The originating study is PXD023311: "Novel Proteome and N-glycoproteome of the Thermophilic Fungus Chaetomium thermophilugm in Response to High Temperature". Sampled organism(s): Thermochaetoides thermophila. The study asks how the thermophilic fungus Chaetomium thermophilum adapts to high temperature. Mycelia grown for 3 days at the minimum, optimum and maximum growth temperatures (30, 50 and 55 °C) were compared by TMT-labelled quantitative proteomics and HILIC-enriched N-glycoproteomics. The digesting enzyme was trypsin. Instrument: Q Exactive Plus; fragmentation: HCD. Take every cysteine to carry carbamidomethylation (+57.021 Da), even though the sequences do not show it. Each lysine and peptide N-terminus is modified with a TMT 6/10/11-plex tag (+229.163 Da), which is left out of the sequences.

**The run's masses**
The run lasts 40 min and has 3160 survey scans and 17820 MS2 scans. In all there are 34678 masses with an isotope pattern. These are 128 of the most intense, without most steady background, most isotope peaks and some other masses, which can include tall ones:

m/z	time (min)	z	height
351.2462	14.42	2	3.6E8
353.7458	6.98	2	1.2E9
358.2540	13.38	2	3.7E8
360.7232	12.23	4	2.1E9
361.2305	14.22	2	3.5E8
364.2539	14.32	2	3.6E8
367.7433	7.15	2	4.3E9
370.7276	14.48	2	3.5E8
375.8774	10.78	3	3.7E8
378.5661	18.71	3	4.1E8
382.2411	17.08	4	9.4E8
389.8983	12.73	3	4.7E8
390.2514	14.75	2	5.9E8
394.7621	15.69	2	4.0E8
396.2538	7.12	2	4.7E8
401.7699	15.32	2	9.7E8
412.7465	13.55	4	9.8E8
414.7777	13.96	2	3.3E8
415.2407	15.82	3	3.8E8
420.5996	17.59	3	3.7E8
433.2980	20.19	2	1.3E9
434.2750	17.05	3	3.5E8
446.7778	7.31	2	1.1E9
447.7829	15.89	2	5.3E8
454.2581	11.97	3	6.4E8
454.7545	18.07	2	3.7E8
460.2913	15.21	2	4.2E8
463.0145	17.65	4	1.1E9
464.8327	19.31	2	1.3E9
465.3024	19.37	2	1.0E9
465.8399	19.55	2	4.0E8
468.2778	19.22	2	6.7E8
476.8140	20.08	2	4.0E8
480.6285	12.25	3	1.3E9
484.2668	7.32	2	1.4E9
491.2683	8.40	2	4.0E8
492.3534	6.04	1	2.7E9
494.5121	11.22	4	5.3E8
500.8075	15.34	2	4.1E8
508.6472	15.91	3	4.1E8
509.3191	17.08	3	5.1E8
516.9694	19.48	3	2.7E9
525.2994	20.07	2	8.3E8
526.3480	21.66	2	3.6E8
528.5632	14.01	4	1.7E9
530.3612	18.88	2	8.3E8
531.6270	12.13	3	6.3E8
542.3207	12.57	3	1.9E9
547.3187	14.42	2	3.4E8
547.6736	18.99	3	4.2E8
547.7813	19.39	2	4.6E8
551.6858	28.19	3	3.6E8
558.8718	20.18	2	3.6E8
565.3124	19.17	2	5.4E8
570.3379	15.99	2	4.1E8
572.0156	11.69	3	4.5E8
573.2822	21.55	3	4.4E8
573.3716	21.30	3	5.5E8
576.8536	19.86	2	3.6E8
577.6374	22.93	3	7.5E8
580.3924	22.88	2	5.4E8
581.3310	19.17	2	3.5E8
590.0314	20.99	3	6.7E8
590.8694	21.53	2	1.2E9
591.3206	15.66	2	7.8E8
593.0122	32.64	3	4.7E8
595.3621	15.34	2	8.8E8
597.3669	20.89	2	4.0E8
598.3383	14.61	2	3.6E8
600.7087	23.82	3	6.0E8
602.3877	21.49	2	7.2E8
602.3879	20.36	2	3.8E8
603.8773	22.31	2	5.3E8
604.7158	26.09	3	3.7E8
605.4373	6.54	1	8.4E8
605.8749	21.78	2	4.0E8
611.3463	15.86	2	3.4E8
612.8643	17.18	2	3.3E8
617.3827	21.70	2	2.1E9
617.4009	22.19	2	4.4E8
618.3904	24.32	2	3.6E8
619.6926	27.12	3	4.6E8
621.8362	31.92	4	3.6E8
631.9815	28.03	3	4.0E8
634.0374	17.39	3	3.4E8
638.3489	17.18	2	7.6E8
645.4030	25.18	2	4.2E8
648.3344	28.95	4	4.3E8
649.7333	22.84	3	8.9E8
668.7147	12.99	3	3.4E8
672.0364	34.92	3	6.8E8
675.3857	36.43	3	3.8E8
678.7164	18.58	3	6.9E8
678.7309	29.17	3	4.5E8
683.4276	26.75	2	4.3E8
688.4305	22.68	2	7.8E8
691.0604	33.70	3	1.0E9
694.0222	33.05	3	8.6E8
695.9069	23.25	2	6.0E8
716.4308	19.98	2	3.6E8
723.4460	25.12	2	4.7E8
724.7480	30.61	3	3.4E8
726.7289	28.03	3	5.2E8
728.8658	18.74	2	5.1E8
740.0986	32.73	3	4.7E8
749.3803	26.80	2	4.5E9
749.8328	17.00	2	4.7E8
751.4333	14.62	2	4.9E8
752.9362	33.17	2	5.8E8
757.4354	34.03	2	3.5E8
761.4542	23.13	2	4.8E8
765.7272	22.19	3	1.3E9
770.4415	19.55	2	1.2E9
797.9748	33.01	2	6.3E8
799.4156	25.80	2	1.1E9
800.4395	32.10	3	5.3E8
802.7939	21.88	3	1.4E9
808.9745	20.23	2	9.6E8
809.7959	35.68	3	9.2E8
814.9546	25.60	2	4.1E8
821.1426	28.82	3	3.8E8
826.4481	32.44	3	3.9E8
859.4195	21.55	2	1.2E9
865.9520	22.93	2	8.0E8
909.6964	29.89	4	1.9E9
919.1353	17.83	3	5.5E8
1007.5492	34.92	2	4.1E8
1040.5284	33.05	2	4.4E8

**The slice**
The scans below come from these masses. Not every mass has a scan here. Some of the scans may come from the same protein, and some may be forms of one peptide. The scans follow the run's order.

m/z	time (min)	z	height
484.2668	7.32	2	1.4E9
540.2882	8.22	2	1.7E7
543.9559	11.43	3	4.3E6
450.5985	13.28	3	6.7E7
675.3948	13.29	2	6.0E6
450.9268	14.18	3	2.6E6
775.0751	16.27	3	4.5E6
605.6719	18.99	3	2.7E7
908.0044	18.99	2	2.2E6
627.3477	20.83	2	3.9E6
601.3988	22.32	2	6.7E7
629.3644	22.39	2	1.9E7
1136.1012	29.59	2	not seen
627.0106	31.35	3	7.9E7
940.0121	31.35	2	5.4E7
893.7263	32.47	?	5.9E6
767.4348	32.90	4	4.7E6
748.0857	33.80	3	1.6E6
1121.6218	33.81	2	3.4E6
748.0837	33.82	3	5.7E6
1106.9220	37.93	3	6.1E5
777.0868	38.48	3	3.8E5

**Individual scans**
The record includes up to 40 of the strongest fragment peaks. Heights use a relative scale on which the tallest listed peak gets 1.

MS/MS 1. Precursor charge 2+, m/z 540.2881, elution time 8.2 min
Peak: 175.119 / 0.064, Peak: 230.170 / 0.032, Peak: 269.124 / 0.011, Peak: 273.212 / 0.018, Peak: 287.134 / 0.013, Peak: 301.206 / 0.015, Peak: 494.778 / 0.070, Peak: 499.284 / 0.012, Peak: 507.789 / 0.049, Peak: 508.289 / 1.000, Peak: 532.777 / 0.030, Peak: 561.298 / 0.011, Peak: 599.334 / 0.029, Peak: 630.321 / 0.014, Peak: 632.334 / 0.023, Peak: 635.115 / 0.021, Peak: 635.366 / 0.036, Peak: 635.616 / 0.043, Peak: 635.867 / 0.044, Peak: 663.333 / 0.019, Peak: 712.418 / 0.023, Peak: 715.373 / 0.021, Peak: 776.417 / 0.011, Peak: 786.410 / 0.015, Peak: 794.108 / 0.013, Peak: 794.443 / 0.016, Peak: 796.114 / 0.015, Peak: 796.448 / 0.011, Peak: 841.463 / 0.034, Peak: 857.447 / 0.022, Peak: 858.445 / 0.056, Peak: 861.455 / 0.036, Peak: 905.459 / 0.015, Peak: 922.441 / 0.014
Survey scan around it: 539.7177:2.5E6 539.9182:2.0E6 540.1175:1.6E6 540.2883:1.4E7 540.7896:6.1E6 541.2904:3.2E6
Peak annotations:
- prec-CH4SO²⁺, 508.289
- y1, 175.119
- b7-CH4SO, 841.463
- tag ion, 230.170
- b5-CH4SO, 599.334
- y6, 632.334
- b6-CH4SO, 712.418
- y7-CH4SO, 715.373
- b5, 663.333
- a1, 273.212
- b1, 301.206
- b7, 905.459
- y2-NH3, 287.134
- b6, 776.417
- y5, 561.298
What it could be:
- AM[Oxidation]AGSIER, probability 90%
Protein: threonine--tRNA ligase (CTHT_0048800, G0SB41, Chaetomium thermophilum)

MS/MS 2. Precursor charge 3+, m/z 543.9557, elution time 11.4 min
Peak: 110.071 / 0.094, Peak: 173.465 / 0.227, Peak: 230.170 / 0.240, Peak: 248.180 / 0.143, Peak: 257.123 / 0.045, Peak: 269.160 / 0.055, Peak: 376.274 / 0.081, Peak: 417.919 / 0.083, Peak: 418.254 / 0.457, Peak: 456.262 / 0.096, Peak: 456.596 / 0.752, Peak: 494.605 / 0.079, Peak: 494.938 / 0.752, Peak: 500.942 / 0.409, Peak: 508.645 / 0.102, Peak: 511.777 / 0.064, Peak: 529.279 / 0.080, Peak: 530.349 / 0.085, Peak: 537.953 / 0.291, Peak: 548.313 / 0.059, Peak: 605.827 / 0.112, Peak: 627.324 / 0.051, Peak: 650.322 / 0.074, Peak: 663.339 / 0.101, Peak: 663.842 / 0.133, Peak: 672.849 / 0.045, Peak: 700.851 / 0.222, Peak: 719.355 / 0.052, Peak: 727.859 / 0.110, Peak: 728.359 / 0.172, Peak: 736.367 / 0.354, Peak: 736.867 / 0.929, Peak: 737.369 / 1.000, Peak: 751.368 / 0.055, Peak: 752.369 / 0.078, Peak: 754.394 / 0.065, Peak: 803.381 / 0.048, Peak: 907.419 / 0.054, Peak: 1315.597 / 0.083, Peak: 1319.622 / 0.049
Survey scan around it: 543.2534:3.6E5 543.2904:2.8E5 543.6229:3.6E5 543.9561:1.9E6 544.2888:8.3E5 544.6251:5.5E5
Peak annotations: no ion series assigned
What it could be: no confident match

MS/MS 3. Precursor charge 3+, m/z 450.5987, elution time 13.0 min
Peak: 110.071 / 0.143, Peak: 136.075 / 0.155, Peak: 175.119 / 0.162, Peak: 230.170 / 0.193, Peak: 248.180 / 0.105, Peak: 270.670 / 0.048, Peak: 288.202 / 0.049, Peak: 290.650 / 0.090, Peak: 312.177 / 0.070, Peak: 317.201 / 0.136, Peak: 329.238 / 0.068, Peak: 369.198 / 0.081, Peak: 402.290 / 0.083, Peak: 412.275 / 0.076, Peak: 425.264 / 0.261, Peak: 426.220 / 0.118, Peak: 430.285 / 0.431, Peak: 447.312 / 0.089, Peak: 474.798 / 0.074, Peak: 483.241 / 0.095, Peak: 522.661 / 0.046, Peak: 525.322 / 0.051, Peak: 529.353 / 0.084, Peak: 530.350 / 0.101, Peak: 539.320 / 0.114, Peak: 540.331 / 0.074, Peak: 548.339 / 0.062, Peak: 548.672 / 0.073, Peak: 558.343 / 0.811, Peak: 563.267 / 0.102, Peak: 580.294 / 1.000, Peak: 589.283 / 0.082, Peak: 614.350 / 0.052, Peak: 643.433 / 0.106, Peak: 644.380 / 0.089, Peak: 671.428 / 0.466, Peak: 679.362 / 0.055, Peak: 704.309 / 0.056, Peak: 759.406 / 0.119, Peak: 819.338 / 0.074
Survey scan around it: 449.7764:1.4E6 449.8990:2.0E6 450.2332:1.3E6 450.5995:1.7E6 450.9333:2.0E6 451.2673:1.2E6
Peak annotations:
- y5, 580.294
- b3, 558.343
- b4, 671.428
- b2, 430.285
- tag ion, 230.170
- y1, 175.119
- immonium H, 110.071
- a4, 643.433
- y5-NH3, 563.267
- a3, 530.350
- y4, 483.241
- y5²⁺, 290.650
- a2, 402.290
- y3, 369.198
- b2-H2O, 412.275
- b3-H2O, 540.331
- b1, 329.238
- y6, 679.362
What it could be:
- VTQLVPNHGR, probability 99%
Protein: Putative short-chain protein (CTHT_0010790, G0S0P8, Chaetomium thermophilum)

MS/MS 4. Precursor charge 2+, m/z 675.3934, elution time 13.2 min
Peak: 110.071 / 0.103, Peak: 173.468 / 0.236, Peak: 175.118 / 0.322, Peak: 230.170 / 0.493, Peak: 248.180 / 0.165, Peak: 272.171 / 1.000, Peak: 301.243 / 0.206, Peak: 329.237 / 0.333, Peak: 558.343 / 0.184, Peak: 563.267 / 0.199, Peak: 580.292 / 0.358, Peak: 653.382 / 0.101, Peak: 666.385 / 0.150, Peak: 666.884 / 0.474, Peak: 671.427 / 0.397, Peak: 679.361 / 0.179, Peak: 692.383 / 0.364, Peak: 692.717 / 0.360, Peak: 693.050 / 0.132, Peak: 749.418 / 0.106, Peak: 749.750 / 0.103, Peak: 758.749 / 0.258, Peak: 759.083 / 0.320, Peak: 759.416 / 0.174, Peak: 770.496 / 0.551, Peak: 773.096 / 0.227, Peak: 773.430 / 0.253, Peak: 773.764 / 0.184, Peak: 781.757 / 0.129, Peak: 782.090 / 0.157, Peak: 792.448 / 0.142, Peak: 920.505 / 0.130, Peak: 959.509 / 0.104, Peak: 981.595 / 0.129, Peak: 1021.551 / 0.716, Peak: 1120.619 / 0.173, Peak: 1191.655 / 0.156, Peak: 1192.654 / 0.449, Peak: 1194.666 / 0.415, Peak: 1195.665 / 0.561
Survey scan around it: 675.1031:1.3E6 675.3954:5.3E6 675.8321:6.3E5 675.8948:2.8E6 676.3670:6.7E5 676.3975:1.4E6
Same neutral mass as scan 3, at another charge and at about the same time. Shared peaks include that scan's b1, b3, b4, y1, y5 and y6.
Peak annotations:
- y9, 1021.551
- b5, 770.496
- tag ion, 230.170
- prec-NH3²⁺, 666.884
- b4, 671.427
- y5, 580.292
- b1, 329.237
- y1, 175.118
- a1, 301.243
- y5-NH3, 563.267
- b3, 558.343
- y6, 679.361
- prec-H2O²⁺, 666.385
- y7, 792.448
- y8, 920.505
- b7, 981.595
- immonium H, 110.071
What it could be:
- VTQLVPNHGR, probability 99%
Protein: Putative short-chain protein (CTHT_0010790, G0S0P8, Chaetomium thermophilum)

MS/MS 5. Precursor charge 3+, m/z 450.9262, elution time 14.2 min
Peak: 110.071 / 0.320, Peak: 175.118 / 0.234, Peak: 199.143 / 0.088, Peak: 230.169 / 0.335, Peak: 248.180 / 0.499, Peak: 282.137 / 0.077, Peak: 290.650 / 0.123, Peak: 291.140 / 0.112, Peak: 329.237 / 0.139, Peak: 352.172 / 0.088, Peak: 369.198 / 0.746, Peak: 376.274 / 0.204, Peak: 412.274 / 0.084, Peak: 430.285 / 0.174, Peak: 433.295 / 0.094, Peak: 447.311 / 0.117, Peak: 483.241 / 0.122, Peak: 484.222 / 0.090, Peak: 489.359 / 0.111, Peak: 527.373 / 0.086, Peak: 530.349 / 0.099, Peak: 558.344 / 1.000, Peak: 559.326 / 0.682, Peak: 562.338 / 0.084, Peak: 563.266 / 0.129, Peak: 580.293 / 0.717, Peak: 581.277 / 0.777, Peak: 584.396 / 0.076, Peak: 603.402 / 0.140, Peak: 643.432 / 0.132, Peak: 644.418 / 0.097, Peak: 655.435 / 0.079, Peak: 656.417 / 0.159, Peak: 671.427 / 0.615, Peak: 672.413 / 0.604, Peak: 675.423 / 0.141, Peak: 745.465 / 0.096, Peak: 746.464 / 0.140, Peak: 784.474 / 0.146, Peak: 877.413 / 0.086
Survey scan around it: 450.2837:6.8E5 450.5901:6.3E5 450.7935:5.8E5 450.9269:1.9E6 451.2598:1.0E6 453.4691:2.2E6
Relative to scan 3, the neutral mass is about 0.98 Da heavier. Recurring here: scan 3's b1, b2, y1, y3, y4, y5 and y5²⁺. Moved by the same mass: scan 3's b3 to 559.326, b4 to 672.413.
Peak annotations:
- y3, 369.198
- y5, 580.293
- b3, 559.326
- b4, 672.413
- tag ion, 230.169
- immonium H, 110.071
- y1, 175.118
- b2, 430.285
- b1, 329.237
- y5-NH3, 563.266
- y5²⁺, 290.650
- y4, 483.241
- a4, 644.418
- y3-NH3, 352.172
- b2-H2O, 412.274
- y5-NH3²⁺, 282.137
What it could be:
- VTQ[Deamidated]LVPNHGR, probability 60%
- VTQLVPN[Deamidated]HGR, probability 25%
- other, probability 15%
Protein: Putative short-chain protein (CTHT_0010790, G0S0P8, Chaetomium thermophilum)

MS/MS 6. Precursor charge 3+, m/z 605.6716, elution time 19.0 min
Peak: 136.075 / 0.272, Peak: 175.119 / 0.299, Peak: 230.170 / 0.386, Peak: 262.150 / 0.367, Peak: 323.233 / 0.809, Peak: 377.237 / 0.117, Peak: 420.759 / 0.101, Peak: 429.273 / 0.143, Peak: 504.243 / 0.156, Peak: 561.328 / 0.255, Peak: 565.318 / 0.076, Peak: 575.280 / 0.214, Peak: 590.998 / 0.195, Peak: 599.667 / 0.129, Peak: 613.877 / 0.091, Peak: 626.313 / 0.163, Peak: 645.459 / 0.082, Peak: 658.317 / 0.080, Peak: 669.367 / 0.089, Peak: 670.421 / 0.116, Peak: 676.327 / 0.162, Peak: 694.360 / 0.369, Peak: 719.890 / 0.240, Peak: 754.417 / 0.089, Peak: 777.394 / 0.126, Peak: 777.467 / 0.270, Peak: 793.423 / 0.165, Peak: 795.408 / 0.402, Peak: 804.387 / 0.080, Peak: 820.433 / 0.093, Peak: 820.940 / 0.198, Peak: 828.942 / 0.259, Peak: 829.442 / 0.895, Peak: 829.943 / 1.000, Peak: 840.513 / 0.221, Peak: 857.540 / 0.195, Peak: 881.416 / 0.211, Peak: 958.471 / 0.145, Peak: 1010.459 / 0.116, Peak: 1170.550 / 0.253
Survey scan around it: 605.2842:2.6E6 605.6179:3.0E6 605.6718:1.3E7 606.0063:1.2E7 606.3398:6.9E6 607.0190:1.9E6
Peak annotations:
- y3²⁺, 323.233
- b5, 795.408
- tag ion, 230.170
- b4, 694.360
- y1, 175.119
- immonium Y, 136.075
- y7²⁺, 561.328
- b8, 1170.550
- y10²⁺, 719.890
- y5-NH3, 840.513
- y5, 857.540
- b6, 958.471
- y5²⁺, 429.273
- prec-H2O³⁺, 599.667
- b5-H2O, 777.394
- b1, 377.237
- y5-NH3²⁺, 420.759
- y9²⁺, 669.367
- y3, 645.459
- b3, 565.318
What it could be:
- FTSETYPDLKR, probability 99%
Protein: D-2-hydroxyglutarate dehydrogenase, mitochondrial (CTHT_0069840, G0SHF5, Chaetomium thermophilum)

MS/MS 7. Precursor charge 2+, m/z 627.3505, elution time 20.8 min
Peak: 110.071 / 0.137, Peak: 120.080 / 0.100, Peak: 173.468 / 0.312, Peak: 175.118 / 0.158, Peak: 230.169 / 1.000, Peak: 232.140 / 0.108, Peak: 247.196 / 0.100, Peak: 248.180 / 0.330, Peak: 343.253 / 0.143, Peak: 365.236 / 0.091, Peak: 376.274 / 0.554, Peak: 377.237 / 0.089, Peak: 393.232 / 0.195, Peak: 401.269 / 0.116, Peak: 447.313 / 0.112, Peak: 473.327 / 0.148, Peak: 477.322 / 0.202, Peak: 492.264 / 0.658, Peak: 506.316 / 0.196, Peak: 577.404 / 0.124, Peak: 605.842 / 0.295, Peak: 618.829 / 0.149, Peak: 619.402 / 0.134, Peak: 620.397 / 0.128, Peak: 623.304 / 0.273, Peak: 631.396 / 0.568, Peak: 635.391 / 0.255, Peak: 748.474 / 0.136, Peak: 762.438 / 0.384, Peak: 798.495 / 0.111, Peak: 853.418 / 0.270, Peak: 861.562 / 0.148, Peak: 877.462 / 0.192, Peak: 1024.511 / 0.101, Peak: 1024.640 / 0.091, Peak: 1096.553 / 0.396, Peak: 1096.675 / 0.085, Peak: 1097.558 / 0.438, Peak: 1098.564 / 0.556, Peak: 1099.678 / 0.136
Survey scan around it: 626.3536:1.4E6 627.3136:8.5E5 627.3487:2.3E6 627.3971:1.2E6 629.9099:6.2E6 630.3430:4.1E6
Peak annotations:
- tag ion, 230.169
- b2, 492.264
- y4, 631.396
- y1, 376.274
- y5, 762.438
- b3, 623.304
- y6, 877.462
- y2, 447.313
- immonium F, 120.080
- b1, 377.237
What it could be:
- FDMPSAK, probability 99%
Protein: Vps41 beta-propeller domain-containing protein (CTHT_0020120, G0S390, Chaetomium thermophilum)

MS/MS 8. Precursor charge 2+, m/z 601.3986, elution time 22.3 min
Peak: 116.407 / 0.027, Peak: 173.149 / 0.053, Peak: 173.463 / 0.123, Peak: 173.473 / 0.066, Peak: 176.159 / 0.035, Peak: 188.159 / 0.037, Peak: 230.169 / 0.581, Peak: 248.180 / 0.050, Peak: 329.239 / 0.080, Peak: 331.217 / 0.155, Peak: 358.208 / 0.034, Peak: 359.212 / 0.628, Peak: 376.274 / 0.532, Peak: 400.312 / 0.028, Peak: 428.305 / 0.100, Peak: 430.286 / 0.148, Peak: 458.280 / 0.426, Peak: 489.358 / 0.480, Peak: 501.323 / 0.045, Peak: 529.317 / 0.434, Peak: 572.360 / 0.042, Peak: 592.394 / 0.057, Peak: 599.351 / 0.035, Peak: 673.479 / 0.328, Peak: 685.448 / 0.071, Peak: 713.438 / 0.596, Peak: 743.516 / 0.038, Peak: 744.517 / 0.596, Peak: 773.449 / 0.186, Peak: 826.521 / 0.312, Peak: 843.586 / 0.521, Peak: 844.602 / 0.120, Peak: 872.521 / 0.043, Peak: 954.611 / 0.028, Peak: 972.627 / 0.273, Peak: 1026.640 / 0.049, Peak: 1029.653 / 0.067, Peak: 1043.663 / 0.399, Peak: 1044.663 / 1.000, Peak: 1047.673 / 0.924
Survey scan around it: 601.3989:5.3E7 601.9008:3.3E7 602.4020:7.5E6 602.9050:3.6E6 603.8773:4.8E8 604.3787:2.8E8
Peak annotations:
- b1, 359.212
- b5, 713.438
- y5, 744.517
- tag ion, 230.169
- y1, 376.274
- y6, 843.586
- y2, 489.358
- b3, 529.317
- b2, 458.280
- y4, 673.479
- b6, 826.521
- a1, 331.217
- a2, 430.286
- a5, 685.448
- prec-H2O²⁺, 592.394
- a3, 501.323
What it could be:
- EVAAILK, probability 90%
Protein: threonine--tRNA ligase (CTHT_0048800, G0SB41, Chaetomium thermophilum)

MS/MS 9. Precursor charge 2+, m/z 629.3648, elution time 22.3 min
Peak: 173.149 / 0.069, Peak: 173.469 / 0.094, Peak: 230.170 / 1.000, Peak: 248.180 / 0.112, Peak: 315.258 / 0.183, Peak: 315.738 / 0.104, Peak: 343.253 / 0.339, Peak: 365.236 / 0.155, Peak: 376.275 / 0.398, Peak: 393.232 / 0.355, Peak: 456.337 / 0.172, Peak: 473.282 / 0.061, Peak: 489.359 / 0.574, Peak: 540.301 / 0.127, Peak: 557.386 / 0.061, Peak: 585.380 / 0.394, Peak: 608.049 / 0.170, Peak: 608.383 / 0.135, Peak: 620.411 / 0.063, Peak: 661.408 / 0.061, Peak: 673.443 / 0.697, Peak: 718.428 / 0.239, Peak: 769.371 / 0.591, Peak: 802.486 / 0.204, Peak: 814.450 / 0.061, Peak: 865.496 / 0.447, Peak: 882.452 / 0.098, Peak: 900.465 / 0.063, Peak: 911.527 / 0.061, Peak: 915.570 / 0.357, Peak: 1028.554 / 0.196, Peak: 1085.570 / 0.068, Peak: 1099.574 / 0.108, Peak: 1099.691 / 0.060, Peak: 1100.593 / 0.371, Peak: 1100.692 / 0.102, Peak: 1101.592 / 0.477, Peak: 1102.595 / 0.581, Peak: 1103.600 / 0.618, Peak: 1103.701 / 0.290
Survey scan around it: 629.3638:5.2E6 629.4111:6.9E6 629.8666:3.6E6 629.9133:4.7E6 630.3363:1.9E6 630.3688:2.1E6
Peak annotations:
- tag ion, 230.170
- b5, 769.371
- y2, 489.359
- y6, 865.496
- y1, 376.275
- b1, 393.232
- y5, 718.428
- a1, 365.236
- b2, 540.301
- b6, 882.452
- y4, 661.408
What it could be:
- YFGGDLK, probability 99%
Protein: Protein-serine/threonine kinase (CTHT_0013820, G0S1J5, Chaetomium thermophilum)

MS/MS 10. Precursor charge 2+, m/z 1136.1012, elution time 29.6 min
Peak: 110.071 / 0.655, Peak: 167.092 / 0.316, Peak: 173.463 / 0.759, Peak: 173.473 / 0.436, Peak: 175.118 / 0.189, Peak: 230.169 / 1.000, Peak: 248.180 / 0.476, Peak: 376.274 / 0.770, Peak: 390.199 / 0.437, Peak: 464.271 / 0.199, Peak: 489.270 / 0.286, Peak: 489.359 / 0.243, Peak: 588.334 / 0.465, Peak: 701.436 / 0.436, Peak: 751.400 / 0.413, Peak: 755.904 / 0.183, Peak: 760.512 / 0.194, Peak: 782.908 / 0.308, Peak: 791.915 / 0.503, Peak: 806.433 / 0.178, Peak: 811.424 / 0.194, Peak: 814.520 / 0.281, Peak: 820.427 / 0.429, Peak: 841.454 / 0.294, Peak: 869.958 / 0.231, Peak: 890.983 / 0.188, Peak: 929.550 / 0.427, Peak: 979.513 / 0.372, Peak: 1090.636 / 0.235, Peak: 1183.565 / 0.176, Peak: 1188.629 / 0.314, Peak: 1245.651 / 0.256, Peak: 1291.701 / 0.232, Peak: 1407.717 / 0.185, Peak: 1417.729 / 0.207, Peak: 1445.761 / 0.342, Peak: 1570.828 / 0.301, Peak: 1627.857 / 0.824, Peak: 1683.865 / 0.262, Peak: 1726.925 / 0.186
Peak annotations:
- tag ion, 230.169
- y1, 376.274
- b3, 588.334
- b1, 390.199
- b4, 751.400
- b6, 979.513
- b2, 489.270
- y6-NH3, 814.520
- y2, 489.359
- y10, 1291.701
- y5, 760.512
What it could be:
- CVVYLDSDEEASALLK selected as M+1, probability 99%
Protein: 26S proteasome regulatory subunit RPN2 (CTHT_0018170, G0S2R3, Chaetomium thermophilum)

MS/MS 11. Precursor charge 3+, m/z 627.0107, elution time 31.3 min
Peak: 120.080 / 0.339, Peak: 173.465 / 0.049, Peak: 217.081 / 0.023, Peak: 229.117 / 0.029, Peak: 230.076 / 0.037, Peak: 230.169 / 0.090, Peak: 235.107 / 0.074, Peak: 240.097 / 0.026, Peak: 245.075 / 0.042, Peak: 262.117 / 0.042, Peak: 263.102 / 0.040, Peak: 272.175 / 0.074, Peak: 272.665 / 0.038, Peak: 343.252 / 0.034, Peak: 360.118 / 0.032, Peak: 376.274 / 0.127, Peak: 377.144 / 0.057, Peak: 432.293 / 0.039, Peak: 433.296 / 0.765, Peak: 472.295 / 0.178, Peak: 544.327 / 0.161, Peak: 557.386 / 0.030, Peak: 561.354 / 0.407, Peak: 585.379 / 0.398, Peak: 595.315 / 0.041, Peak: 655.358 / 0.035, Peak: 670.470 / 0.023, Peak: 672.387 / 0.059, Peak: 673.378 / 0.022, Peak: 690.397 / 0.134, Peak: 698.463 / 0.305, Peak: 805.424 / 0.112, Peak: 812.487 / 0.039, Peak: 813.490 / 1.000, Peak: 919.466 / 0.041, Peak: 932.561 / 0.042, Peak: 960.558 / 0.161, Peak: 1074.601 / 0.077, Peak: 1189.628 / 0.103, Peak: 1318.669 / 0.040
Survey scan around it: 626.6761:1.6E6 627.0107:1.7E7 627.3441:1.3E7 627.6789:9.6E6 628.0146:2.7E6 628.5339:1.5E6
Peak annotations:
- b5, 813.490
- y2, 433.296
- y3, 561.354
- b3, 585.379
- immonium F, 120.080
- b4, 698.463
- b2, 472.295
- y3-NH3, 544.327
- b6, 960.558
- y4, 690.397
- y1, 376.274
- y5, 805.424
- b8, 1189.628
- tag ion, 230.169
- b7, 1074.601
- DF-CO internal, 235.107
- y4-H2O, 672.387
- DFN internal, 377.144
- FN internal, 262.117
- a6, 932.561
- DE internal, 245.075
- y6, 919.466
- DF internal, 263.102
- b9, 1318.669
- y3-NH3²⁺, 272.665
- ND internal, 230.076
- b1, 343.252
- a3, 557.386
- LD internal, 229.117
- DE-CO internal, 217.081
- a4, 670.470
What it could be:
- LELLDFNDEQGK, probability 99%
Protein: threonine--tRNA ligase (CTHT_0048800, G0SB41, Chaetomium thermophilum)

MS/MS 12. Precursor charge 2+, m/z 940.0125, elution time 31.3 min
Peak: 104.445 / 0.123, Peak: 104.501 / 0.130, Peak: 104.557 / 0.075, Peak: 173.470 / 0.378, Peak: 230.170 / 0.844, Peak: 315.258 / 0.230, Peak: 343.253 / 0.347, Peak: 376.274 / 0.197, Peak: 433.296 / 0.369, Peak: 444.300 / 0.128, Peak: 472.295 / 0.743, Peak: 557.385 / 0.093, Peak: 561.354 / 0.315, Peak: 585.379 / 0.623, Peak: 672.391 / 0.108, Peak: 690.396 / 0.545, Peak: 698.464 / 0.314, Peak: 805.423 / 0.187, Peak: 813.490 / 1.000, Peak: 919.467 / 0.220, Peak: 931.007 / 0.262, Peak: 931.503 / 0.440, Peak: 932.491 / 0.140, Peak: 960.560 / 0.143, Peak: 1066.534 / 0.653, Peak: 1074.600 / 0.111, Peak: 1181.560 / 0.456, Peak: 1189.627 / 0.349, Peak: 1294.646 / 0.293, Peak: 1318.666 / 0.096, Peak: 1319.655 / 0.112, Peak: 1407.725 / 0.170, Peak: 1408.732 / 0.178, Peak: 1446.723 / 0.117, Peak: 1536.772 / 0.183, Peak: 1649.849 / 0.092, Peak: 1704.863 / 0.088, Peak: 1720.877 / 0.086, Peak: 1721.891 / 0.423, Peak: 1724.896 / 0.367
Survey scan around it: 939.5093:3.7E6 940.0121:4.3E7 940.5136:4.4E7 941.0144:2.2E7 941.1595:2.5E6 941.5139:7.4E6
The same neutral mass as scan 11, at another charge and at about the same time. The peaks in common include scan 11's b8, b9, y1, y2, y3, y4, y5 and y6.
Peak annotations:
- b5, 813.490
- tag ion, 230.170
- b2, 472.295
- y7, 1066.534
- b3, 585.379
- y4, 690.396
- y8, 1181.560
- prec-NH3²⁺, 931.503
- y2, 433.296
- b8, 1189.627
- b1, 343.253
- y3, 561.354
- b4, 698.464
- y9, 1294.646
- prec-H2O²⁺, 931.007
- a1, 315.258
- y6, 919.467
- y1, 376.274
- y5, 805.423
- y11, 1536.772
- y10 13C, 1408.732
- y10, 1407.725
- b6, 960.560
- a2, 444.300
- b10, 1446.723
- b7, 1074.600
- y4-H2O, 672.391
- b9, 1318.666
- a3, 557.385
What it could be:
- LELLDFNDEQGK, probability 99%
Protein: threonine--tRNA ligase (CTHT_0048800, G0SB41, Chaetomium thermophilum)

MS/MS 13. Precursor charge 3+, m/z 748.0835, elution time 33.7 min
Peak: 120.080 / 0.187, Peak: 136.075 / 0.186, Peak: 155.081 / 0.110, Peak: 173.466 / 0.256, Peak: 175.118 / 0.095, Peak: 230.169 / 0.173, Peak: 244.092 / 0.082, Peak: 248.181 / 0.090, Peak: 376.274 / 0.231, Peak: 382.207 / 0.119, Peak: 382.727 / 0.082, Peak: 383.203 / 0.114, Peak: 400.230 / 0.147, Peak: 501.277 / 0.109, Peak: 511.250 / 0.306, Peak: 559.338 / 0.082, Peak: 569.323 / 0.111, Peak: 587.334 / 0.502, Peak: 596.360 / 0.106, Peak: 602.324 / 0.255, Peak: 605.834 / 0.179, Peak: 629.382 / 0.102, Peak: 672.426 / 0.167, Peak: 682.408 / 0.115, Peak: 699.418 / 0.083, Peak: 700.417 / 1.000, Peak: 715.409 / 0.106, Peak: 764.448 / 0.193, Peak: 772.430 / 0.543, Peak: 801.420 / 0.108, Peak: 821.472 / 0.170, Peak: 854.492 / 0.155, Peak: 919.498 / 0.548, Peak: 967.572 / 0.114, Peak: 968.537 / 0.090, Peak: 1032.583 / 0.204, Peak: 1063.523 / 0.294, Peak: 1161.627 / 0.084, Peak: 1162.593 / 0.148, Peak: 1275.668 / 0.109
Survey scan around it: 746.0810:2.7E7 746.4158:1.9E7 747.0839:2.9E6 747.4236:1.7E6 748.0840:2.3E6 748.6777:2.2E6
Peak annotations:
- b6, 700.417
- y8, 919.498
- y7, 772.430
- b5, 587.334
- PGLNE internal, 511.250
- y5, 602.324
- y9, 1032.583
- immonium F, 120.080
- tag ion, 230.169
- a6, 672.426
- b8, 854.492
- y3, 400.230
- PGLN internal, 382.207
- b6-H2O, 682.408
- b9, 967.572
- y3-NH3, 383.203
- b5-H2O, 569.323
- PG internal, 155.081
- y4, 501.277
- y11, 1275.668
- y6, 715.409
- y1, 175.118
- y10, 1161.627
- a5, 559.338
- NE internal, 244.092
What it could be:
- GAAGTIPGLNELFGITTPQR, probability 99%
Protein: 26S proteasome regulatory subunit RPN2 (CTHT_0018170, G0S2R3, Chaetomium thermophilum)

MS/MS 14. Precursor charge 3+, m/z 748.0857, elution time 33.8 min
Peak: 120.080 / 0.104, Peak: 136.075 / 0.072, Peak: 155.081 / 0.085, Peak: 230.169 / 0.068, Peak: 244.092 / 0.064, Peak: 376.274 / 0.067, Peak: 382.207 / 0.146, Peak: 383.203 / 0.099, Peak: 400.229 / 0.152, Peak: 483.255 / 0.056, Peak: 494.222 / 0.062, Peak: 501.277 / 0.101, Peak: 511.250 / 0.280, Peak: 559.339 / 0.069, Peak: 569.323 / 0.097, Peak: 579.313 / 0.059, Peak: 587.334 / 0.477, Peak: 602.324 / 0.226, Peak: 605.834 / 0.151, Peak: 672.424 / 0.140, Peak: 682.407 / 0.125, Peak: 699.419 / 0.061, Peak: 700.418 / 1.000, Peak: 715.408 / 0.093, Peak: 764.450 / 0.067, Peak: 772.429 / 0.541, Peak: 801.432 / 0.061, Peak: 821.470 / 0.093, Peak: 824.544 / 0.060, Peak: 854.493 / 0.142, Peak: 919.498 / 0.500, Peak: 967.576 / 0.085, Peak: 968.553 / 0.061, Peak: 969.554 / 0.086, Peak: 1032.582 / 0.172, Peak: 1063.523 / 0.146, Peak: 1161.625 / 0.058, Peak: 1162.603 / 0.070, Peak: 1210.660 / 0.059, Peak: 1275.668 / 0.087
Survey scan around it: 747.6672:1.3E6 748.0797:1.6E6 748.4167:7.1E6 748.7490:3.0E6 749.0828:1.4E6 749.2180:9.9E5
The same precursor as scan 13 and at about the same time. The peaks in common include that scan's y4, y5, y6, y7, y8, y9, y10 and y11.
Peak annotations:
- b6, 700.418
- y7, 772.429
- y8, 919.498
- b5, 587.334
- PGLNE internal, 511.250
- y5, 602.324
- y9, 1032.582
- y3, 400.229
- PGLN internal, 382.207
- b8, 854.493
- a6, 672.424
- b6-H2O, 682.407
- immonium F, 120.080
- y4, 501.277
- y3-NH3, 383.203
- b5-H2O, 569.323
- y6, 715.408
- y11, 1275.668
- PG internal, 155.081
- b9, 967.576
- a5, 559.339
- tag ion, 230.169
- NE internal, 244.092
- b11, 1210.660
- y10, 1161.625
What it could be:
- GAAGTIPGLNELFGITTPQR, probability 99%
Protein: 26S proteasome regulatory subunit RPN2 (CTHT_0018170, G0S2R3, Chaetomium thermophilum)

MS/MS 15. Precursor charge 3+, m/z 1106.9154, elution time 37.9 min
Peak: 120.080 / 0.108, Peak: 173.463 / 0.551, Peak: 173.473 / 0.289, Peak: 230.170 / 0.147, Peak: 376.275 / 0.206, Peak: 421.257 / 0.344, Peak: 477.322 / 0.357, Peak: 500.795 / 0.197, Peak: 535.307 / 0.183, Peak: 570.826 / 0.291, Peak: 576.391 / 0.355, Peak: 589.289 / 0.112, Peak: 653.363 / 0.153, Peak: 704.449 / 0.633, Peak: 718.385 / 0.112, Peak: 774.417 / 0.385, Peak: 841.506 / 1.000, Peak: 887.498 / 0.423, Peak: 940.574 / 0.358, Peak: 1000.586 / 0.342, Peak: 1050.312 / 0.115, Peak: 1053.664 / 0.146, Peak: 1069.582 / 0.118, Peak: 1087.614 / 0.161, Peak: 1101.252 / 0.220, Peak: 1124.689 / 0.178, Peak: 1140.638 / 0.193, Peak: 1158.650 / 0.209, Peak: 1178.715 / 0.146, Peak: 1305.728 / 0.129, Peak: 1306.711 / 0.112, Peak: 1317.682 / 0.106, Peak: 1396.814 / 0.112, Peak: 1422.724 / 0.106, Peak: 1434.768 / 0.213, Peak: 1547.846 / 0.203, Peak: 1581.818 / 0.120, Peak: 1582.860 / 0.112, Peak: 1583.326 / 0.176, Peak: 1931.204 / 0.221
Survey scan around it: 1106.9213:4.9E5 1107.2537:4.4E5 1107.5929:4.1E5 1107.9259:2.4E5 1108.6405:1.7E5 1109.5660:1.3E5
Peak annotations:
- y5, 841.506
- y4, 704.449
- b6, 887.498
- b5, 774.417
- y6, 940.574
- y2, 477.322
- y3, 576.391
- y5²⁺, 421.257
- b7, 1000.586
- prec-NH3³⁺, 1101.252
- b11, 1434.768
- b9, 1158.650
- y1, 376.275
- b12, 1547.846
- b9-H2O, 1140.638
- y8, 1124.689
- b8, 1087.614
- tag ion, 230.170
- y7, 1053.664
- b10, 1305.728
- y11, 1396.814
- immonium F, 120.080
What it could be:
- SQLSEILSAFELMDEGSQALVHQVTK, probability 90%
Protein: D-2-hydroxyglutarate dehydrogenase, mitochondrial (CTHT_0069840, G0SHF5, Chaetomium thermophilum)

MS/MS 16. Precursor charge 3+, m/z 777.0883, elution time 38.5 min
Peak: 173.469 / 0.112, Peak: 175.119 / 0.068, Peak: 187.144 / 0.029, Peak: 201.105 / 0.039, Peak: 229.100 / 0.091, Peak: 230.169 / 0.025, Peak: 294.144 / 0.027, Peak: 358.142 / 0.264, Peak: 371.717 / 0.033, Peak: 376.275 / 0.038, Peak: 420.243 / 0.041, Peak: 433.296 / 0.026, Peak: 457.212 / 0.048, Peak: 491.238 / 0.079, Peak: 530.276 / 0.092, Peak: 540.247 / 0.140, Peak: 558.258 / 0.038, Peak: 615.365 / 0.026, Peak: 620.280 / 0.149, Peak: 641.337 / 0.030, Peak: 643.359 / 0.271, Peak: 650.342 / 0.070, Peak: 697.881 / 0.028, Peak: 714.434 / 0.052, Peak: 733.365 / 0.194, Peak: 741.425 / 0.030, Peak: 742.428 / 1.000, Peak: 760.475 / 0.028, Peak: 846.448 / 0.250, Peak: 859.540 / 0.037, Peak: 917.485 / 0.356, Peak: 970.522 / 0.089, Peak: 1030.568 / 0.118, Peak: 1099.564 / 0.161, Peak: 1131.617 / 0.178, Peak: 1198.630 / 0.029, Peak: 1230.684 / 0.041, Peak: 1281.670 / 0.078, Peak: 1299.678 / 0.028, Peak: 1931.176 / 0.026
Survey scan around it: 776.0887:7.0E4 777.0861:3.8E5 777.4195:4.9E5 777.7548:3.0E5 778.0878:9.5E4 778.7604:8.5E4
Peak annotations:
- b5, 742.428
- y8, 917.485
- b4, 643.359
- PME internal, 358.142
- y7, 846.448
- y6, 733.365
- y10, 1131.617
- b8, 1099.564
- y5, 620.280
- y9, 1030.568
- b3, 530.276
- PM internal, 229.100
- b7, 970.522
- y4, 491.238
- b10-H2O, 1281.670
- y1, 175.119
- a5, 714.434
- VPME internal, 457.212
- y11, 1230.684
- PM-CO internal, 201.105
- PMEVT internal, 558.258
- b9, 1198.630
- b10, 1299.678
- a4, 615.365
- tag ion, 230.169
What it could be:
- NGEIVPMEVTIALLENAMR, probability 99%
Protein: Uridylate kinase (CTHT_0054350, G0SBP9, Chaetomium thermophilum)

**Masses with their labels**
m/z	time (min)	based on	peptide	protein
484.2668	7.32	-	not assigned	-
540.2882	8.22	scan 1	AM[Oxidation]AGSIER	threonine--tRNA ligase (G0SB41)
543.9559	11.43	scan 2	not assigned	-
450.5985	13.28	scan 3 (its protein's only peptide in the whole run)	VTQLVPNHGR	Putative short-chain protein (G0S0P8) (rests on one peptide)
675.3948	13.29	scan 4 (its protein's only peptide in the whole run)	VTQLVPNHGR	Putative short-chain protein (G0S0P8) (rests on one peptide)
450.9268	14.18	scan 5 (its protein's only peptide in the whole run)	VTQ[Deamidated]LVPNHGR (site uncertain)	Putative short-chain protein (G0S0P8) (rests on one peptide)
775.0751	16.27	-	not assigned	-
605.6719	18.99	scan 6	FTSETYPDLKR	D-2-hydroxyglutarate dehydrogenase, mitochondrial (G0SHF5)
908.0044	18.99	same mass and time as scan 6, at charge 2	FTSETYPDLKR	D-2-hydroxyglutarate dehydrogenase, mitochondrial (G0SHF5)
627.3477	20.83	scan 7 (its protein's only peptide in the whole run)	FDMPSAK	Vps41 beta-propeller domain-containing protein (G0S390) (rests on one peptide)
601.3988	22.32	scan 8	EVAAILK	threonine--tRNA ligase (G0SB41)
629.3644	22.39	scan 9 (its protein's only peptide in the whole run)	YFGGDLK	Protein-serine/threonine kinase (G0S1J5) (rests on one peptide)
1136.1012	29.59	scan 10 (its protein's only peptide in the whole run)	CVVYLDSDEEASALLK selected as M+1	26S proteasome regulatory subunit RPN2 (G0S2R3) (rests on one peptide)
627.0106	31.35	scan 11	LELLDFNDEQGK	threonine--tRNA ligase (G0SB41)
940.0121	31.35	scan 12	LELLDFNDEQGK	threonine--tRNA ligase (G0SB41)
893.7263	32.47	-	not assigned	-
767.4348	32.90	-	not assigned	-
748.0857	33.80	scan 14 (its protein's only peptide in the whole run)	GAAGTIPGLNELFGITTPQR	26S proteasome regulatory subunit RPN2 (G0S2R3) (rests on one peptide)
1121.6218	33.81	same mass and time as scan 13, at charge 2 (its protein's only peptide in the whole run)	GAAGTIPGLNELFGITTPQR	26S proteasome regulatory subunit RPN2 (G0S2R3) (rests on one peptide)
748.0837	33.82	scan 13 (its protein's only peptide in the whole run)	GAAGTIPGLNELFGITTPQR	26S proteasome regulatory subunit RPN2 (G0S2R3) (rests on one peptide)
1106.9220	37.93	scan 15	SQLSEILSAFELMDEGSQALVHQVTK	D-2-hydroxyglutarate dehydrogenase, mitochondrial (G0SHF5)
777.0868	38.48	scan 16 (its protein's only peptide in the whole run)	NGEIVPMEVTIALLENAMR	Uridylate kinase (G0SBP9) (rests on one peptide)

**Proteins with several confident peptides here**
- Scans 1, 8, 11 and 12: 3 peptides of threonine--tRNA ligase (CTHT_0048800, G0SB41, Chaetomium thermophilum). These scans cover residues 129-140, 640-647 and 684-690 of its 788 residues.
- Scans 6 and 15: 2 peptides of D-2-hydroxyglutarate dehydrogenase, mitochondrial (CTHT_0069840, G0SHF5, Chaetomium thermophilum). These scans cover residues 62-72 and 325-350 of its 545 residues.
- Scans 10, 13 and 14: 2 peptides of 26S proteasome regulatory subunit RPN2 (CTHT_0018170, G0S2R3, Chaetomium thermophilum). These scans cover residues 288-303 and 1108-1127 of its 1680 residues.